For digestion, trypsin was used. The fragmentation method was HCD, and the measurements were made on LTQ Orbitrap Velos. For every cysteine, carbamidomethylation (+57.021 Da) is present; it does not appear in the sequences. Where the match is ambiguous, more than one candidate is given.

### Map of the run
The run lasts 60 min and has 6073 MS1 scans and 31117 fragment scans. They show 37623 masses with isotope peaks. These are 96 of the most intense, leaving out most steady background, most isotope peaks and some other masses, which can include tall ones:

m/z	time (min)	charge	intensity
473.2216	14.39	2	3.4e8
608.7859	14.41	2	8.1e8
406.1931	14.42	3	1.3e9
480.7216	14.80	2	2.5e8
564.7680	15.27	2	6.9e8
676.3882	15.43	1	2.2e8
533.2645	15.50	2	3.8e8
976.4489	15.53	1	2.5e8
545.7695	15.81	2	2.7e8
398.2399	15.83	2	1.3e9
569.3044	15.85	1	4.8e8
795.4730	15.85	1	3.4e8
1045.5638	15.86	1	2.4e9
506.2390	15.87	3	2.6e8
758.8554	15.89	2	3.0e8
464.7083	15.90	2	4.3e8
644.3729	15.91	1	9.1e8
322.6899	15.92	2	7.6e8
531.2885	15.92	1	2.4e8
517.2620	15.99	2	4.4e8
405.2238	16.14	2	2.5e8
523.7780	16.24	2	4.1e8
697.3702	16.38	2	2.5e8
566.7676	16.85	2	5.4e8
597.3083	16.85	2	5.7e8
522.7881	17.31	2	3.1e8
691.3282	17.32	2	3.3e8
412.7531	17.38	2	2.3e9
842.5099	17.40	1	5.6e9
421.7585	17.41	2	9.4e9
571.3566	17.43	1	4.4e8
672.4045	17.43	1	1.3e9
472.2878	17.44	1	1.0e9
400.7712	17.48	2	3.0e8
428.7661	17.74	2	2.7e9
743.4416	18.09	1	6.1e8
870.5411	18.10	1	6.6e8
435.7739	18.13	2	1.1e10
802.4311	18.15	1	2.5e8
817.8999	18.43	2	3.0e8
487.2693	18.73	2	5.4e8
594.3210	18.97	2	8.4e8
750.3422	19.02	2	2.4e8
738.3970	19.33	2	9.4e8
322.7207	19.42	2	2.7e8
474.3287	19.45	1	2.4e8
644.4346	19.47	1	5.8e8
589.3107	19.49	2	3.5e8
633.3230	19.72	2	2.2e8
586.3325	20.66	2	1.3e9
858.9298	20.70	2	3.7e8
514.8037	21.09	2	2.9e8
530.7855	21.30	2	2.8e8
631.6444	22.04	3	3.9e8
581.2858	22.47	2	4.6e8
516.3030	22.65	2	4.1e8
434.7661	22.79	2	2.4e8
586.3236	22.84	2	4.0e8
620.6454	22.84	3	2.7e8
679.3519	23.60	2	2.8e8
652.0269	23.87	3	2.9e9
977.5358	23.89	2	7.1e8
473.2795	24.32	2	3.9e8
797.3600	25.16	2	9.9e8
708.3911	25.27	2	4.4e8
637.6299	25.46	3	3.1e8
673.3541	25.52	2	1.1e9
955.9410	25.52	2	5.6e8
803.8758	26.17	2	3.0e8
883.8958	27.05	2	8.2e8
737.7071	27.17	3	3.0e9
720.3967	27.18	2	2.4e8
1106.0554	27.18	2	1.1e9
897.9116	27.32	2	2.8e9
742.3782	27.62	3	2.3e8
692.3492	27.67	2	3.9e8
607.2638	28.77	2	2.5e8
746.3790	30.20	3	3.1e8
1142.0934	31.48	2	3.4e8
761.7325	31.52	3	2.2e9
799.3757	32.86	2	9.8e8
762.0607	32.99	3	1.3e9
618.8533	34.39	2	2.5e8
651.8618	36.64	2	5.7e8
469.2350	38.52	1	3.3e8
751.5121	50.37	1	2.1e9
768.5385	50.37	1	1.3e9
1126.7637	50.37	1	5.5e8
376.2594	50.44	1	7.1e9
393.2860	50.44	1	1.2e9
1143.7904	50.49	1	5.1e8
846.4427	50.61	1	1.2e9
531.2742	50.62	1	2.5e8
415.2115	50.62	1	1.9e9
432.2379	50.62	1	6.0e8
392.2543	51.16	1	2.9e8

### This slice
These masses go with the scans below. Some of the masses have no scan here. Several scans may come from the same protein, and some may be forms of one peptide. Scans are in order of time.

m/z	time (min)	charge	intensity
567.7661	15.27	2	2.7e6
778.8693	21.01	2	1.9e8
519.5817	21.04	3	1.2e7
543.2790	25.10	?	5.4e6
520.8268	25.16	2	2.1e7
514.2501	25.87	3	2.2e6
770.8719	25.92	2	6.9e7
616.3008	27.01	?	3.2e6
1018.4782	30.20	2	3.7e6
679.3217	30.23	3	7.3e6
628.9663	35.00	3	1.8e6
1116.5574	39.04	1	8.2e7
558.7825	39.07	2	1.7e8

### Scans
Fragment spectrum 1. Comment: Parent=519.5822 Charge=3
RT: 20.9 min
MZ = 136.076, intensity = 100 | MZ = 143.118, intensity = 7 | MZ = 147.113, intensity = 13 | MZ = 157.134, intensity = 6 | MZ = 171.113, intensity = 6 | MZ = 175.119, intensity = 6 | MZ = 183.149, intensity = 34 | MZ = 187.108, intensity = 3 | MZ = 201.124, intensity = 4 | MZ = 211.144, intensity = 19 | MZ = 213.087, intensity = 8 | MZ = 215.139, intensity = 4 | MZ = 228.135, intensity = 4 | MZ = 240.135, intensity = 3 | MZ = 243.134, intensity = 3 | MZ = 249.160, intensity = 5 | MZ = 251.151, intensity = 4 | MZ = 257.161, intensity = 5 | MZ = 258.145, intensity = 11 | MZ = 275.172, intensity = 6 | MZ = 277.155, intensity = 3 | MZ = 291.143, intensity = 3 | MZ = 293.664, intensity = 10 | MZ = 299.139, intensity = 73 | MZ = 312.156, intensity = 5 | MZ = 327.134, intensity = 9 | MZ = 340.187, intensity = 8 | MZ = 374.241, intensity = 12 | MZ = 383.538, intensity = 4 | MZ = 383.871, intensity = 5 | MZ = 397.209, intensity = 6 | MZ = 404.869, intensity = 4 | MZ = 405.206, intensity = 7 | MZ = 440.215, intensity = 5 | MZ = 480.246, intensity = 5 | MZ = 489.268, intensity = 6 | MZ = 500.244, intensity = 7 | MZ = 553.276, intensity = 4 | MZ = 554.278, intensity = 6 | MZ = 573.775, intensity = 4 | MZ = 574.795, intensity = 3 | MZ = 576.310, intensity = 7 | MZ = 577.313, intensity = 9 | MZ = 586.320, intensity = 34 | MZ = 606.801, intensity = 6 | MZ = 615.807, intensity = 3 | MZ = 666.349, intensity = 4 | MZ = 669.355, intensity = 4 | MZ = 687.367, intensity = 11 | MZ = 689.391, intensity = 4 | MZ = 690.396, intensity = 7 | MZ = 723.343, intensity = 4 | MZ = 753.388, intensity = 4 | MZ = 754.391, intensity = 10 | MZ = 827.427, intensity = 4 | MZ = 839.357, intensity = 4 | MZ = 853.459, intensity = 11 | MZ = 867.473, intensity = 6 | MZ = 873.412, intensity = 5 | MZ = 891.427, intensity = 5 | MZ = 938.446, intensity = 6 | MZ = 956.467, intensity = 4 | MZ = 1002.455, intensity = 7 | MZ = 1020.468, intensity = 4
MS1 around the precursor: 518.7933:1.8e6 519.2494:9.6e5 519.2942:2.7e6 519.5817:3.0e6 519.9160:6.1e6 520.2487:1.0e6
Potential peptides:
1) YYPLEGM(+15.99)TPDVQK - 99%
What each peak is:
147.11: y1
275.17: y2
374.24: y3
489.27: y4
586.32: y5
293.66: y5++
687.37: y6
891.43: y8
1020.47: y9
615.81: y11++
327.13: b2
723.34: b6
257.16: y2-H2O
258.15: y2-NH3
669.36: y6-H2O
827.43: y8-CH4SO
873.41: y8-H2O
956.47: y9-CH4SO
1002.46: y9-H2O
606.80: y11-H2O++
299.14: a2
183.15: internal-PL-CO
211.14: internal-PL
213.09: internal-PD
215.14: internal-LE-CO
228.14: internal-VQ
243.13: internal-LE
312.16: internal-PDV
340.19: internal-PLE
397.21: internal-PLEG
440.22: internal-PDVQ
136.08: Y immonium

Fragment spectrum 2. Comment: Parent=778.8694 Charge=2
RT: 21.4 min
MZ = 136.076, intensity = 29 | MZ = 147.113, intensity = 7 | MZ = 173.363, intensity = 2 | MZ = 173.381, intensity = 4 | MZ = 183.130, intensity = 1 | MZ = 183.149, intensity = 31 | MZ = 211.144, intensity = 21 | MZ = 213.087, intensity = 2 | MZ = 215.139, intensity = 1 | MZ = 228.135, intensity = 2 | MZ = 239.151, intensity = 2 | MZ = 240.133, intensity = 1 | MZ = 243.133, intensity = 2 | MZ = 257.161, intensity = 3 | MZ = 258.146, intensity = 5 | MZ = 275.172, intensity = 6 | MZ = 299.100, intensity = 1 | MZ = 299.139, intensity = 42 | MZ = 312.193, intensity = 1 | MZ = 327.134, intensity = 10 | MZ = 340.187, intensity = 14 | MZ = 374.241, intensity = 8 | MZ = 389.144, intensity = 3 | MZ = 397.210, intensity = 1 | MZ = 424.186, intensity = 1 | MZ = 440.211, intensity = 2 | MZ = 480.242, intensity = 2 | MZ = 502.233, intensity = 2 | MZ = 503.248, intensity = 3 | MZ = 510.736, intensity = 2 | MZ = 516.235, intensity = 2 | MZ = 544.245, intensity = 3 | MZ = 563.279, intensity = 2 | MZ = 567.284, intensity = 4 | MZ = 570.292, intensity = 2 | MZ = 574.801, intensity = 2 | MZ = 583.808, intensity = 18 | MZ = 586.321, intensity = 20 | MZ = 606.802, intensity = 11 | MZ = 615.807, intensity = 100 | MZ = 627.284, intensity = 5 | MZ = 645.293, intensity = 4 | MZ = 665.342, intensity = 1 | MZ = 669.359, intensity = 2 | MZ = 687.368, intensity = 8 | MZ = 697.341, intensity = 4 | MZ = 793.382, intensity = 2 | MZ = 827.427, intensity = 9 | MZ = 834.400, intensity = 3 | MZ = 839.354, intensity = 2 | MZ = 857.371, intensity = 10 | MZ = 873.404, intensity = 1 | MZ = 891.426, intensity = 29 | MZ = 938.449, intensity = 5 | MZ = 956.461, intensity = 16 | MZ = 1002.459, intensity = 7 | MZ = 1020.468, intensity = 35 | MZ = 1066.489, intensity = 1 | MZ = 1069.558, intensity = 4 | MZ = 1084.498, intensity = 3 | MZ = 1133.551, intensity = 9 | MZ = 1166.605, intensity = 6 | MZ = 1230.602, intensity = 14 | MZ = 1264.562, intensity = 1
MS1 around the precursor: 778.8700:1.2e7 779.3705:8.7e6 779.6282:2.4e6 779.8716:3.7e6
The same neutral mass as scan 1, at another charge and at about the same time. Shared peaks include scan 1's y1, y2, y3, y5, y6, y8, y9 and y11++.
Potential peptides:
1) YYPLEGM(+15.99)TPDVQK - 99%
What each peak is:
147.11: y1
275.17: y2
374.24: y3
586.32: y5
687.37: y6
834.40: y7
891.43: y8
1020.47: y9
510.74: y9++
1133.55: y10
567.28: y10++
1230.60: y11
615.81: y11++
697.34: y12++
327.13: b2
424.19: b3
257.16: y2-H2O
258.15: y2-NH3
669.36: y6-H2O
827.43: y8-CH4SO
1002.46: y9-H2O
1069.56: y10-CH4SO
1166.61: y11-CH4SO
583.81: y11-CH4SO++
606.80: y11-H2O++
665.34: y12-CH4SO++
1264.56: b11-H2O
299.14: a2
183.15: internal-PL-CO
211.14: internal-PL
213.09: internal-PD
215.14: internal-LE-CO
228.14: internal-VQ
243.13: internal-LE
340.19: internal-PLE
397.21: internal-PLEG
440.21: internal-PDVQ
503.25: internal-YPLE
544.25: internal-PLEGM(+15.99)
645.29: internal-PLEGM(+15.99)T
136.08: Y immonium

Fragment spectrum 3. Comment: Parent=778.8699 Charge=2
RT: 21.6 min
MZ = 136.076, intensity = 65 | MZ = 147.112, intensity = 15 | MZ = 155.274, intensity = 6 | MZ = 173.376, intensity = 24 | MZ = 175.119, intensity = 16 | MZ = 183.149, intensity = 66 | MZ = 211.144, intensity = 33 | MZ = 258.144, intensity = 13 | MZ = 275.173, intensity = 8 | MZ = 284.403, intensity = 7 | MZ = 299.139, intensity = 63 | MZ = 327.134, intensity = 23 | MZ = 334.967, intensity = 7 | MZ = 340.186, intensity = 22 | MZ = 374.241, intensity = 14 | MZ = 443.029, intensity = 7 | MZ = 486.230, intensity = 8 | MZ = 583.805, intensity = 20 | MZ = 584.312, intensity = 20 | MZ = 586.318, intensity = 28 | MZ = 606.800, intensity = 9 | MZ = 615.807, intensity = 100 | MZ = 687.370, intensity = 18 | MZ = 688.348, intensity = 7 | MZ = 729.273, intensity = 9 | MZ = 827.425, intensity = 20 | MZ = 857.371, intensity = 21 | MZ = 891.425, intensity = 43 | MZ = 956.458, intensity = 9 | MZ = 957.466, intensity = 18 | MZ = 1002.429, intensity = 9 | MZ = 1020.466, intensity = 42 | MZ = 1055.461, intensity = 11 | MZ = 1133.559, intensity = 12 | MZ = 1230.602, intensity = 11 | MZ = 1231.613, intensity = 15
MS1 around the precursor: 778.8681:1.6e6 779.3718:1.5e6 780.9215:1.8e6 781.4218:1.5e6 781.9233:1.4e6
Same neutral mass as scan 1, at another charge. The peaks in common include scan 1's y1, y2, y3, y5, y6, y8, y9 and y11++.
Potential peptides:
1) YYPLEGM(+15.99)TPDVQK - 99%
What each peak is:
147.11: y1
275.17: y2
374.24: y3
586.32: y5
687.37: y6
891.43: y8
1020.47: y9
1133.56: y10
1230.60: y11
615.81: y11++
327.13: b2
258.14: y2-NH3
827.43: y8-CH4SO
583.81: y11-CH4SO++
606.80: y11-H2O++
299.14: a2
183.15: internal-PL-CO
211.14: internal-PL
340.19: internal-PLE
136.08: Y immonium
584.31: y11-CH4SO++ iso1
1231.61: y11 iso1

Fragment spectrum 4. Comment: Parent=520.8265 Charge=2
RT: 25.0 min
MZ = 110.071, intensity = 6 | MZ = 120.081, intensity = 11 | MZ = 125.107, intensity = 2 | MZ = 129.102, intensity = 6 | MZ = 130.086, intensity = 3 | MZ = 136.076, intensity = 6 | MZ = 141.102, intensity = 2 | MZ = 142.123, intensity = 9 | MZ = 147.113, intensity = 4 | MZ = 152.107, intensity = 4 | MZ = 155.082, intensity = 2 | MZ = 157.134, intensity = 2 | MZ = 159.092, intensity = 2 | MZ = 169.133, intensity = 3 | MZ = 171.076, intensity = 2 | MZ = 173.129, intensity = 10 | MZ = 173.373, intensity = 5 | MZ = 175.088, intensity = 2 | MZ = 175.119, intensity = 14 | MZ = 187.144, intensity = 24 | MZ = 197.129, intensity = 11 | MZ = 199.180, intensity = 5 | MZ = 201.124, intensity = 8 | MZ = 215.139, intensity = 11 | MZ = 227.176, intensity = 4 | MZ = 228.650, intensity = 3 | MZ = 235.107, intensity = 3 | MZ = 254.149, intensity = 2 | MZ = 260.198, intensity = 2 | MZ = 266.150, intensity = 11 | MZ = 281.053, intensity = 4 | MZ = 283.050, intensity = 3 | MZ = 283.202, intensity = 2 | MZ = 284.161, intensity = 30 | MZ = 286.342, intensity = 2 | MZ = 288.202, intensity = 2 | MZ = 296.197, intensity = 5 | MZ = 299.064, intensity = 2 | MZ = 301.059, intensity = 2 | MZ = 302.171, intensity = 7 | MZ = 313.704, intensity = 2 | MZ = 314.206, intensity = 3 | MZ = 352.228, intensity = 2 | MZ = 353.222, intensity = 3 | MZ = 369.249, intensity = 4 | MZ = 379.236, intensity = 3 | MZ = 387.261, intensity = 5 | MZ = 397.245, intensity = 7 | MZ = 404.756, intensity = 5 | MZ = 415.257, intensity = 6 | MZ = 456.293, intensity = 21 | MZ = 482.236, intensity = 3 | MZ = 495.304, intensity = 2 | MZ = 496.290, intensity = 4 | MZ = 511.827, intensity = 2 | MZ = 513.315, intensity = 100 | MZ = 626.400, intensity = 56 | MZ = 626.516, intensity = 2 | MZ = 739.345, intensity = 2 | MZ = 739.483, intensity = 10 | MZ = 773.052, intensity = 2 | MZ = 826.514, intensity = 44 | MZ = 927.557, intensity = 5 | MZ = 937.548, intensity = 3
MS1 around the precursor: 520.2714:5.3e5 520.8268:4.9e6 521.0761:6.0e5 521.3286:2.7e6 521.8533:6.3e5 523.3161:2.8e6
Potential peptides:
1) LTSLLPGALR - 65%
2) LTSLPLGALR - 10%
What each peak is (best match):
175.12: y1
288.20: y2
513.32: y5
626.40: y6
313.70: y6++
739.48: y7
826.51: y8
927.56: y9
215.14: b2
302.17: b3
415.26: b4
496.29: y5-NH3
404.76: y8-H2O++
197.13: b2-H2O
284.16: b3-H2O
397.25: b4-H2O
187.14: a2
387.26: a4
511.83: parent-H2O++
155.08: internal-PG
173.13: internal-SL-CO
199.18: internal-LL-CO
201.12: internal-SL
227.18: internal-LL
296.20: internal-SLL-H2O
314.21: internal-SLL

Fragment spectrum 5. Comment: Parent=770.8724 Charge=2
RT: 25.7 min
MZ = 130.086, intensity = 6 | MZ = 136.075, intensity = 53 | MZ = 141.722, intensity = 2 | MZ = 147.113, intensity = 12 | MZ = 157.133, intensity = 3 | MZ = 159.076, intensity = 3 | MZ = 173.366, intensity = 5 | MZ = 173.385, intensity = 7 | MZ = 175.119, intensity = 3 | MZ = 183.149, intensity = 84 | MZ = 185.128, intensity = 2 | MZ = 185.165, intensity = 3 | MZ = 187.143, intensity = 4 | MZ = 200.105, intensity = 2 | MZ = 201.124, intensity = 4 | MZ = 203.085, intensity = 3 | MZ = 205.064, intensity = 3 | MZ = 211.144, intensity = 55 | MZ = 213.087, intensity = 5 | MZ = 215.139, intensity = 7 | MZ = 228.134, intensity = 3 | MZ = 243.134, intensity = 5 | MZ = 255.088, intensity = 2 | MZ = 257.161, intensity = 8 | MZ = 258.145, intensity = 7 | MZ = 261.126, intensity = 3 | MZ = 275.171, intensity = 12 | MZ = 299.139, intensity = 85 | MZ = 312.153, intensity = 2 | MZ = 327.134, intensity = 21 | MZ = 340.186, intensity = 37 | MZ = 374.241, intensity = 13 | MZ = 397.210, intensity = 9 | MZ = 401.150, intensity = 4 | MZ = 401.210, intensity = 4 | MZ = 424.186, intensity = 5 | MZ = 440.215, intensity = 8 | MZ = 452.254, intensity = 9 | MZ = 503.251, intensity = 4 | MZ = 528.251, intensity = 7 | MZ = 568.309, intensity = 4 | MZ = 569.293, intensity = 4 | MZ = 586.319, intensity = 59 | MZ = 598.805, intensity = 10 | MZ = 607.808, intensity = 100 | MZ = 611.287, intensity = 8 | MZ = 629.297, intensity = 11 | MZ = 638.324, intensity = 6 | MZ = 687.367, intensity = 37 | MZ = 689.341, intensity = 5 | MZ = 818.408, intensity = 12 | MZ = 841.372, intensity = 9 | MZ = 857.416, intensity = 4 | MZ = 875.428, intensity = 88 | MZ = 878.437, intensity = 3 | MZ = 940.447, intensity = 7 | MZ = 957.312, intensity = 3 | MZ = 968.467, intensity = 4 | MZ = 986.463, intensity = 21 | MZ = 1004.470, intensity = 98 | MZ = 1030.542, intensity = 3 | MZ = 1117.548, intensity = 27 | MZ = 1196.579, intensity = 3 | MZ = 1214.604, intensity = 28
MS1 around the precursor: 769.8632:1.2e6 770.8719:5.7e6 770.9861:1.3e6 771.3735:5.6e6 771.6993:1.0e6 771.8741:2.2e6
Against scan 2, this peptide measures about 15.99 Da lighter. Recurring here: scan 2's b2, b3, y1, y2, y3, y5 and y6. Moved by the same mass: scan 2's y7 to 818.41, y8 to 875.43, y9 to 1004.47, y10 to 1117.55, y11 to 1214.60.
Potential peptides:
1) YYPLEGMTPDVQK - 99%
What each peak is:
147.11: y1
275.17: y2
374.24: y3
586.32: y5
687.37: y6
818.41: y7
875.43: y8
1004.47: y9
1117.55: y10
1214.60: y11
607.81: y11++
689.34: y12++
327.13: b2
424.19: b3
130.09: y1-NH3
257.16: y2-H2O
258.15: y2-NH3
568.31: y5-H2O
569.29: y5-NH3
857.42: y8-H2O
986.46: y9-H2O
598.81: y11-H2O++
299.14: a2
183.15: internal-PL-CO
211.14: internal-PL
213.09: internal-PD
215.14: internal-LE-CO
228.13: internal-VQ
243.13: internal-LE
312.15: internal-PDV
340.19: internal-PLE
397.21: internal-PLEG
440.22: internal-PDVQ
503.25: internal-YPLE
528.25: internal-PLEGM
629.30: internal-PLEGMT
136.08: Y immonium

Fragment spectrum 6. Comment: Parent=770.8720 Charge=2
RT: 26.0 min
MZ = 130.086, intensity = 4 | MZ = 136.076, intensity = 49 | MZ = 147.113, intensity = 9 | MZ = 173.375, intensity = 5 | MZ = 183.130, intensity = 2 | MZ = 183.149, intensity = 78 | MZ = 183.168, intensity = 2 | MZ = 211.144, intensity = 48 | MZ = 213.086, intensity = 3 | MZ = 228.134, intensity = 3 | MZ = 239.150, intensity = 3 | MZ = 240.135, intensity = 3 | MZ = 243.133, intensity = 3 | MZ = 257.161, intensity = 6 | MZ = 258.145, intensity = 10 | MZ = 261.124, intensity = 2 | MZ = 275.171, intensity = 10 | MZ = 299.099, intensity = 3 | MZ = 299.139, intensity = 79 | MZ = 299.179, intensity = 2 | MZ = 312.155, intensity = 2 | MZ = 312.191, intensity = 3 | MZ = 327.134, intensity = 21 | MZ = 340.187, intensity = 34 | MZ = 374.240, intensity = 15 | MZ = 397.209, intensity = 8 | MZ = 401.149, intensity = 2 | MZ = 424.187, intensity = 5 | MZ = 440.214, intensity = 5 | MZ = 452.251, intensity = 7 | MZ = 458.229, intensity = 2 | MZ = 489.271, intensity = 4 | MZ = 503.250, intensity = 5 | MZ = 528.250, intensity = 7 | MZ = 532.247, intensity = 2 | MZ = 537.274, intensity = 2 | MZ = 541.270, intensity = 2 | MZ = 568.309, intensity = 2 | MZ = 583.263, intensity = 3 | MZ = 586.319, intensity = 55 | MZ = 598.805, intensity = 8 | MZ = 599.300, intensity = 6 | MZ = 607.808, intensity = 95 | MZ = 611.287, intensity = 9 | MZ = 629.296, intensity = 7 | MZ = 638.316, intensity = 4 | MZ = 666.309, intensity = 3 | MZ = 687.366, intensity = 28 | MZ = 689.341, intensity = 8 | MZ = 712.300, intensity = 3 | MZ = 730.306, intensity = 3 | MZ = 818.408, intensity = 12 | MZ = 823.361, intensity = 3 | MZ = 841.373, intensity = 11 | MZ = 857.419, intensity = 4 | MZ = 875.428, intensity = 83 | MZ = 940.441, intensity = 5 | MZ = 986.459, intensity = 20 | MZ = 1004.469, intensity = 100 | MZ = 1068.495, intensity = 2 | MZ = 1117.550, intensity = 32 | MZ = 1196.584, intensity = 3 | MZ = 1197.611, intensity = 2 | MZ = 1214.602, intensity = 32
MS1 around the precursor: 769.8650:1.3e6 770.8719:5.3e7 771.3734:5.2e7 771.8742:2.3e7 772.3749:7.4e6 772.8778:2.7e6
The same precursor as scan 5 and at about the same time. Shared peaks include scan 5's y6, y7, y8, y9, y10, y11, y11++ and y12++.
Potential peptides:
1) YYPLEGMTPDVQK - 99%
What each peak is:
147.11: y1
275.17: y2
374.24: y3
489.27: y4
586.32: y5
687.37: y6
818.41: y7
875.43: y8
1004.47: y9
1117.55: y10
1214.60: y11
607.81: y11++
689.34: y12++
327.13: b2
424.19: b3
537.27: b4
666.31: b5
130.09: y1-NH3
257.16: y2-H2O
258.15: y2-NH3
568.31: y5-H2O
857.42: y8-H2O
986.46: y9-H2O
598.81: y11-H2O++
599.30: y11-NH3++
299.14: a2
638.32: a5
183.15: internal-PL-CO
211.14: internal-PL
213.09: internal-PD
228.13: internal-VQ
243.13: internal-LE
261.12: internal-YP
312.16: internal-PDV
340.19: internal-PLE
397.21: internal-PLEG
440.21: internal-PDVQ
503.25: internal-YPLE
528.25: internal-PLEGM
629.30: internal-PLEGMT
136.08: Y immonium

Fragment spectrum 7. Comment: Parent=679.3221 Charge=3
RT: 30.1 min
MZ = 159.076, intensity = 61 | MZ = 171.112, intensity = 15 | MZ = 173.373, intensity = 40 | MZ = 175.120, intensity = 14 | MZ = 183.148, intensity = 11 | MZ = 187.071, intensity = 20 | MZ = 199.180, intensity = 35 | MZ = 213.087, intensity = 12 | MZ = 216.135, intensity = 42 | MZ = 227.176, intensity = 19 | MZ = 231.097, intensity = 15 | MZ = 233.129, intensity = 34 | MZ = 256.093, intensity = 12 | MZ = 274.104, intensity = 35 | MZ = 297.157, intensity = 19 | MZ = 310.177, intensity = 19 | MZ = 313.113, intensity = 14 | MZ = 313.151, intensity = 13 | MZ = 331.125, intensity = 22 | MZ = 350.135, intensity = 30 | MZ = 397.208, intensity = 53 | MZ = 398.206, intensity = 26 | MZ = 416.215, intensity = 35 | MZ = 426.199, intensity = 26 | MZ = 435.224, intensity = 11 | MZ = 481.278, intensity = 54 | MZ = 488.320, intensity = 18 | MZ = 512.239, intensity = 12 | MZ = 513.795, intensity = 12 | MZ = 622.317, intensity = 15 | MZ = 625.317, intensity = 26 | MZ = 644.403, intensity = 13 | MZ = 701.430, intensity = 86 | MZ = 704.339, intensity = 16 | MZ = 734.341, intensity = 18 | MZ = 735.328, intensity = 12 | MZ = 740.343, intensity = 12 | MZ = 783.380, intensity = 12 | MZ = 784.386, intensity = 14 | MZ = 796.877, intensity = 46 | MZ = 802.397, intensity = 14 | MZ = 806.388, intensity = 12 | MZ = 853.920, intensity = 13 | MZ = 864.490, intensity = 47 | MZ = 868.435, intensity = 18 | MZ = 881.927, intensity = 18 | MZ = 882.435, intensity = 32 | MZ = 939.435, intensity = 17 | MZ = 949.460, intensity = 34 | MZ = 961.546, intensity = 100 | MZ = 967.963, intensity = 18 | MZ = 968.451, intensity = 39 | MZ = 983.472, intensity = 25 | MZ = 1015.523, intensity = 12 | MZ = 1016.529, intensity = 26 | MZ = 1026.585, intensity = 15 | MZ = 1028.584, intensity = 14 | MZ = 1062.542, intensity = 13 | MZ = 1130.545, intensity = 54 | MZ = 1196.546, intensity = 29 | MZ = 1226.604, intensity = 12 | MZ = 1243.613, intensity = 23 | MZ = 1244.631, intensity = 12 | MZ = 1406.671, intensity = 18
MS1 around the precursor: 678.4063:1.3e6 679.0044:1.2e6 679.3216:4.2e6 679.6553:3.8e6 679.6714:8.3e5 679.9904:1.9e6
Potential peptides:
1) TGDGLGEYLFDKDLDSKY - 99%
What each peak is:
310.18: y2
397.21: y3
512.24: y4
625.32: y5
740.34: y6
868.44: y7
983.47: y8
1130.55: y9
1243.61: y10
622.32: y10++
1406.67: y11
796.88: y13++
881.93: y15++
939.44: y16++
967.96: y17++
159.08: b2
274.10: b3
331.13: b4
1226.60: y10-NH3
256.09: b3-H2O
313.11: b4-H2O
426.20: b5-H2O
350.14: internal-GEY
882.44: y15++ iso1

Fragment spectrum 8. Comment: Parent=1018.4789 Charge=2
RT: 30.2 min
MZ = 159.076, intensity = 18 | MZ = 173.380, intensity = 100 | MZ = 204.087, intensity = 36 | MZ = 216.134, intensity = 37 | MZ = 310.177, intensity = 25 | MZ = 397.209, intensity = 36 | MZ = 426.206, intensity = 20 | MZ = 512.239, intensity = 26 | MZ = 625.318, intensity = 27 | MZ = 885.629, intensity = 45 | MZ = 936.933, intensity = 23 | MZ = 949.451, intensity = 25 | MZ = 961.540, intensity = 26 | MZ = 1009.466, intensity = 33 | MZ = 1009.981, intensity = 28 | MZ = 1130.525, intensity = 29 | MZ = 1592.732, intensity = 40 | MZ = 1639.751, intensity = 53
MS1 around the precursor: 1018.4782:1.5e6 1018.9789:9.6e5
Same neutral mass as scan 7, at another charge and at about the same time. Shared peaks include scan 7's b2, y2, y3, y4, y5 and y9.
Potential peptides:
1) TGDGLGEYLFDKDLDSKY - 90%
What each peak is:
310.18: y2
397.21: y3
512.24: y4
625.32: y5
1130.53: y9
1592.73: y13
159.08: b2
1639.75: b15
426.21: b5-H2O
1009.47: parent-H2O++
1009.98: parent-NH3++
216.13: internal-SK

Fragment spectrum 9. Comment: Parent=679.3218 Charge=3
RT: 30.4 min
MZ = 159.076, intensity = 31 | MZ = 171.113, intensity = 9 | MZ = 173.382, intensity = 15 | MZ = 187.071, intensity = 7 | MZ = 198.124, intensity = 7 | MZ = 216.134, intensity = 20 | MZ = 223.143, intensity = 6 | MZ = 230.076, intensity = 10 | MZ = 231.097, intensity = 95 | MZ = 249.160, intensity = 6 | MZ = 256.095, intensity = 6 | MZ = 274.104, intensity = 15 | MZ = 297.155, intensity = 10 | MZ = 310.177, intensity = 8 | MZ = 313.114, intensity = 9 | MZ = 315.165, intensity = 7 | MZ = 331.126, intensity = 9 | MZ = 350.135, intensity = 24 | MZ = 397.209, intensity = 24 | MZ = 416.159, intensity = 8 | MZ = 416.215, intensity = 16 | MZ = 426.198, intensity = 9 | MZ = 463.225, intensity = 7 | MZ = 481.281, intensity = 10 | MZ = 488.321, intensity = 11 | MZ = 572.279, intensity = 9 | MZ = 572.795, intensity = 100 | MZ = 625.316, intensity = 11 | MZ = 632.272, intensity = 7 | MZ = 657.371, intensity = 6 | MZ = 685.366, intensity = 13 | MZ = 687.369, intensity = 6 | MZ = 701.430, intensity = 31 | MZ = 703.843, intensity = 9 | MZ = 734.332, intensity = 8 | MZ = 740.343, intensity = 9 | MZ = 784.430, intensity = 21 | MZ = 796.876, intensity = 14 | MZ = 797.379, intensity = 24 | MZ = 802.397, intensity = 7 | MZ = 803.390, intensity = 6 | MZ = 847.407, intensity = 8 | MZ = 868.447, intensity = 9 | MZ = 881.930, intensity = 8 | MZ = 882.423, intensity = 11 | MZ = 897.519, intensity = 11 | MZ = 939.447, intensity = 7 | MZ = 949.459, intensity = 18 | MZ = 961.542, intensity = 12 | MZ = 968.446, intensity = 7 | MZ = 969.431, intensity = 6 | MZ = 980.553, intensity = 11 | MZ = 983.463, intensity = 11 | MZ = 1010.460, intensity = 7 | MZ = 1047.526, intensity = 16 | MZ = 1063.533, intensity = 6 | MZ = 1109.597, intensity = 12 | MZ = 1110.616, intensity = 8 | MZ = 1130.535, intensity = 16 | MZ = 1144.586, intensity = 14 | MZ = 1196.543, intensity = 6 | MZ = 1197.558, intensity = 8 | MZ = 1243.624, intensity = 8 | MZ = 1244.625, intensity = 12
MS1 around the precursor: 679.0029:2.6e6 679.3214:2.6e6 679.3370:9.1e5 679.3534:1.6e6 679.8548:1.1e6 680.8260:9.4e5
The same neutral mass as scan 8, in a different charge state and at about the same time. The peaks in common include that scan's b2, y2, y3, y5 and y9.
Potential peptides:
1) TGDGLGEYLFDKDLDSKY - 99%
What each peak is:
310.18: y2
397.21: y3
625.32: y5
740.34: y6
868.45: y7
983.46: y8
1130.54: y9
1243.62: y10
703.84: y11++
796.88: y13++
881.93: y15++
939.45: y16++
159.08: b2
274.10: b3
331.13: b4
256.10: b3-H2O
313.11: b4-H2O
426.20: b5-H2O
230.08: internal-GDG
350.14: internal-GEY
797.38: y13++ iso1
1244.63: y10 iso1

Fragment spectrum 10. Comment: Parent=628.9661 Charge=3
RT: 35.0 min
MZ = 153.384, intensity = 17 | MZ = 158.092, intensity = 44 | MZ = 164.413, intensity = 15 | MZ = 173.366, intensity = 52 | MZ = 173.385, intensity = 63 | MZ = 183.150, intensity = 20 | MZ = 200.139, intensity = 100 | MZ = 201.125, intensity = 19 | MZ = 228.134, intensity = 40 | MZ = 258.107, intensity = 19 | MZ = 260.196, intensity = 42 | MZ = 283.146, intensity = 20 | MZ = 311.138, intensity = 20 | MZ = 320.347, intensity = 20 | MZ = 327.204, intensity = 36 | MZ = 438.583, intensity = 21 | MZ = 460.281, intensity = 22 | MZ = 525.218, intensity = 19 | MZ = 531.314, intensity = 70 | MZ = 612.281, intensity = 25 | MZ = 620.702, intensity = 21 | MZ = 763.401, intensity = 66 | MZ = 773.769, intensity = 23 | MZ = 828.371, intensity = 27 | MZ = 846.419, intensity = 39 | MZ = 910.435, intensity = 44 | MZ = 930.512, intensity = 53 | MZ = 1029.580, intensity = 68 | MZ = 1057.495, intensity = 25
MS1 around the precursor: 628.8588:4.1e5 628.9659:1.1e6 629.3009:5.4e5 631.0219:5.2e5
Potential peptides:
1) NATNVEQAFM(+15.99)TMAAEIK - 90%
What each peak is:
260.20: y2
460.28: y4
531.31: y5
763.40: y7
910.44: y8
1057.50: y9
828.37: b8
158.09: a2

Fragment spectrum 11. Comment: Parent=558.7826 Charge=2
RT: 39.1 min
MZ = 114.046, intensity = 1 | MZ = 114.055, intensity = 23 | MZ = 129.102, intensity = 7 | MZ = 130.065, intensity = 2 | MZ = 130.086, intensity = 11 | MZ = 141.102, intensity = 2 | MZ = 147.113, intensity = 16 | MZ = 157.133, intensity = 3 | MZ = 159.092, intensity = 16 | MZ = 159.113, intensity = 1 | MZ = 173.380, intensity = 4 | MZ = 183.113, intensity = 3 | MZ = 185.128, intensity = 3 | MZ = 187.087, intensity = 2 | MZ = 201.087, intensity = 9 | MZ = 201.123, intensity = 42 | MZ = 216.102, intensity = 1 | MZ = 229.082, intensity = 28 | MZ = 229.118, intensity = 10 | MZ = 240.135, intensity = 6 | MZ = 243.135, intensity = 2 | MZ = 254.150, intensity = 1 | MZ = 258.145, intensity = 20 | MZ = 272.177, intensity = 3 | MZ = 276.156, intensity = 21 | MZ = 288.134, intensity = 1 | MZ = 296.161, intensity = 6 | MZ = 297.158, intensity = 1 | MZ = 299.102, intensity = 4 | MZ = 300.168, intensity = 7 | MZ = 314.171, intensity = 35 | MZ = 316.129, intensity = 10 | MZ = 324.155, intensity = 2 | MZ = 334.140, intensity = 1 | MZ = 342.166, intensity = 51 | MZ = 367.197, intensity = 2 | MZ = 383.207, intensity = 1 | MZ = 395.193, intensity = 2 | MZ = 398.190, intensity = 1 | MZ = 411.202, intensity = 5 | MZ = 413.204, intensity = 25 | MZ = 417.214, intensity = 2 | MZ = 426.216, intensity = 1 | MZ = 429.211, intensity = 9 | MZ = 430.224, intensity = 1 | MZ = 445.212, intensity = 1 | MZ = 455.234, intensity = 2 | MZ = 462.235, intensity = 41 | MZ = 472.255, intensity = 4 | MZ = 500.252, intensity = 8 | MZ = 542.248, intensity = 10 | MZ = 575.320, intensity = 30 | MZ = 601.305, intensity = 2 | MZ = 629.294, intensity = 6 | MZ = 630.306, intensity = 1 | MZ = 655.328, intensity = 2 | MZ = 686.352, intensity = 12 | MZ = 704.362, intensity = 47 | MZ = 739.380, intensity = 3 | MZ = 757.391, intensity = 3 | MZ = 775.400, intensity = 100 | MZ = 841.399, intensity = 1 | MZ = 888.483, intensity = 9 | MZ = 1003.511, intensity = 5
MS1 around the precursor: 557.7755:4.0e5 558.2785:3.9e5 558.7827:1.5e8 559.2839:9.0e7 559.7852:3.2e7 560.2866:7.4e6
Potential peptides:
1) (+42.01)-ADLAELWEK - 99%
What each peak is:
147.11: y1
276.16: y2
462.24: y3
575.32: y4
704.36: y5
775.40: y6
888.48: y7
1003.51: y8
114.06: b1
229.08: b2
342.17: b3
413.20: b4
542.25: b5
655.33: b6
129.10: y1-H2O
130.09: y1-NH3
258.15: y2-H2O
445.21: y3-NH3
686.35: y5-H2O
757.39: y6-H2O
324.16: b3-H2O
395.19: b4-H2O
201.09: a2
314.17: a3
157.13: internal-LA-CO
185.13: internal-LA
201.12: internal-DL-CO
229.12: internal-DL
243.14: internal-EL
272.18: internal-LW-CO
288.13: internal-WE-CO
300.17: internal-LW
316.13: internal-WE
411.20: internal-ELW-H2O
429.21: internal-ELW
500.25: internal-AELW
159.09: W immonium

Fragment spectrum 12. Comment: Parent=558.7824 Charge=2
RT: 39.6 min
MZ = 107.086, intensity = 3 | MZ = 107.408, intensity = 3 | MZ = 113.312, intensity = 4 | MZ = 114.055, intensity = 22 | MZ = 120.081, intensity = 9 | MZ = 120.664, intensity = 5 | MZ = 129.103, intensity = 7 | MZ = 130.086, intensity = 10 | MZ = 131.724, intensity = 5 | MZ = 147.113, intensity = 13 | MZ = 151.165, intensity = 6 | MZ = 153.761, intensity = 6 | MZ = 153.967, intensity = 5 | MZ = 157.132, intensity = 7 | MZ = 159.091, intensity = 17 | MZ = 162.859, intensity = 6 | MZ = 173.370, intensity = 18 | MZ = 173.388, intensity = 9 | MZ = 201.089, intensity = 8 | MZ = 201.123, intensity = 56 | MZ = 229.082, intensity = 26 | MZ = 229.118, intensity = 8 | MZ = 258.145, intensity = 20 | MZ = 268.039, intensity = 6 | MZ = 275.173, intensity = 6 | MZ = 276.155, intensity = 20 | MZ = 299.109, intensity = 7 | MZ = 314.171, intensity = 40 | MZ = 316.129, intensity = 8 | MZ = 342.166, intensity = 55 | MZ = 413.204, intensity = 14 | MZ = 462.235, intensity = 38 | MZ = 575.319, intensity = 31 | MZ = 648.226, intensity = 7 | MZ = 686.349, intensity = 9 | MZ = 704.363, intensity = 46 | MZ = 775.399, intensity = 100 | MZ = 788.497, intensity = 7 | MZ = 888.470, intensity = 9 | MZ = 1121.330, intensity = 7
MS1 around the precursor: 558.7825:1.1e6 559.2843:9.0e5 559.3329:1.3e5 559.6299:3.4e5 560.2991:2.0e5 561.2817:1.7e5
Same precursor as scan 11. Recurring here: that scan's b3, b4, y1, y2, y3, y4, y5 and y6.
Potential peptides:
1) (+42.01)-ADLAELWEK - 99%
What each peak is:
147.11: y1
276.16: y2
462.24: y3
575.32: y4
704.36: y5
775.40: y6
114.06: b1
229.08: b2
342.17: b3
413.20: b4
129.10: y1-H2O
130.09: y1-NH3
258.15: y2-H2O
686.35: y5-H2O
201.09: a2
314.17: a3
201.12: internal-DL-CO
229.12: internal-DL
316.13: internal-WE
159.09: W immonium

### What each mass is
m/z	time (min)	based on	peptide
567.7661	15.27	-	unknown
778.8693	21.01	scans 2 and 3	YYPLEGM(+15.99)TPDVQK
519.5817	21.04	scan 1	YYPLEGM(+15.99)TPDVQK
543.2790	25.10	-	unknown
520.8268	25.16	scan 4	LTSLLPGALR (uncertain)
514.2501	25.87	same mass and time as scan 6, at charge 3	YYPLEGMTPDVQK
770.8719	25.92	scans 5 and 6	YYPLEGMTPDVQK
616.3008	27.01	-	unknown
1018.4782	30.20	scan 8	TGDGLGEYLFDKDLDSKY
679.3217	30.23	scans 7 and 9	TGDGLGEYLFDKDLDSKY
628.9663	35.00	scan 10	NATNVEQAFM(+15.99)TMAAEIK
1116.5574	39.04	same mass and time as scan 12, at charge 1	(+42.01)-ADLAELWEK
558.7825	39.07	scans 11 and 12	(+42.01)-ADLAELWEK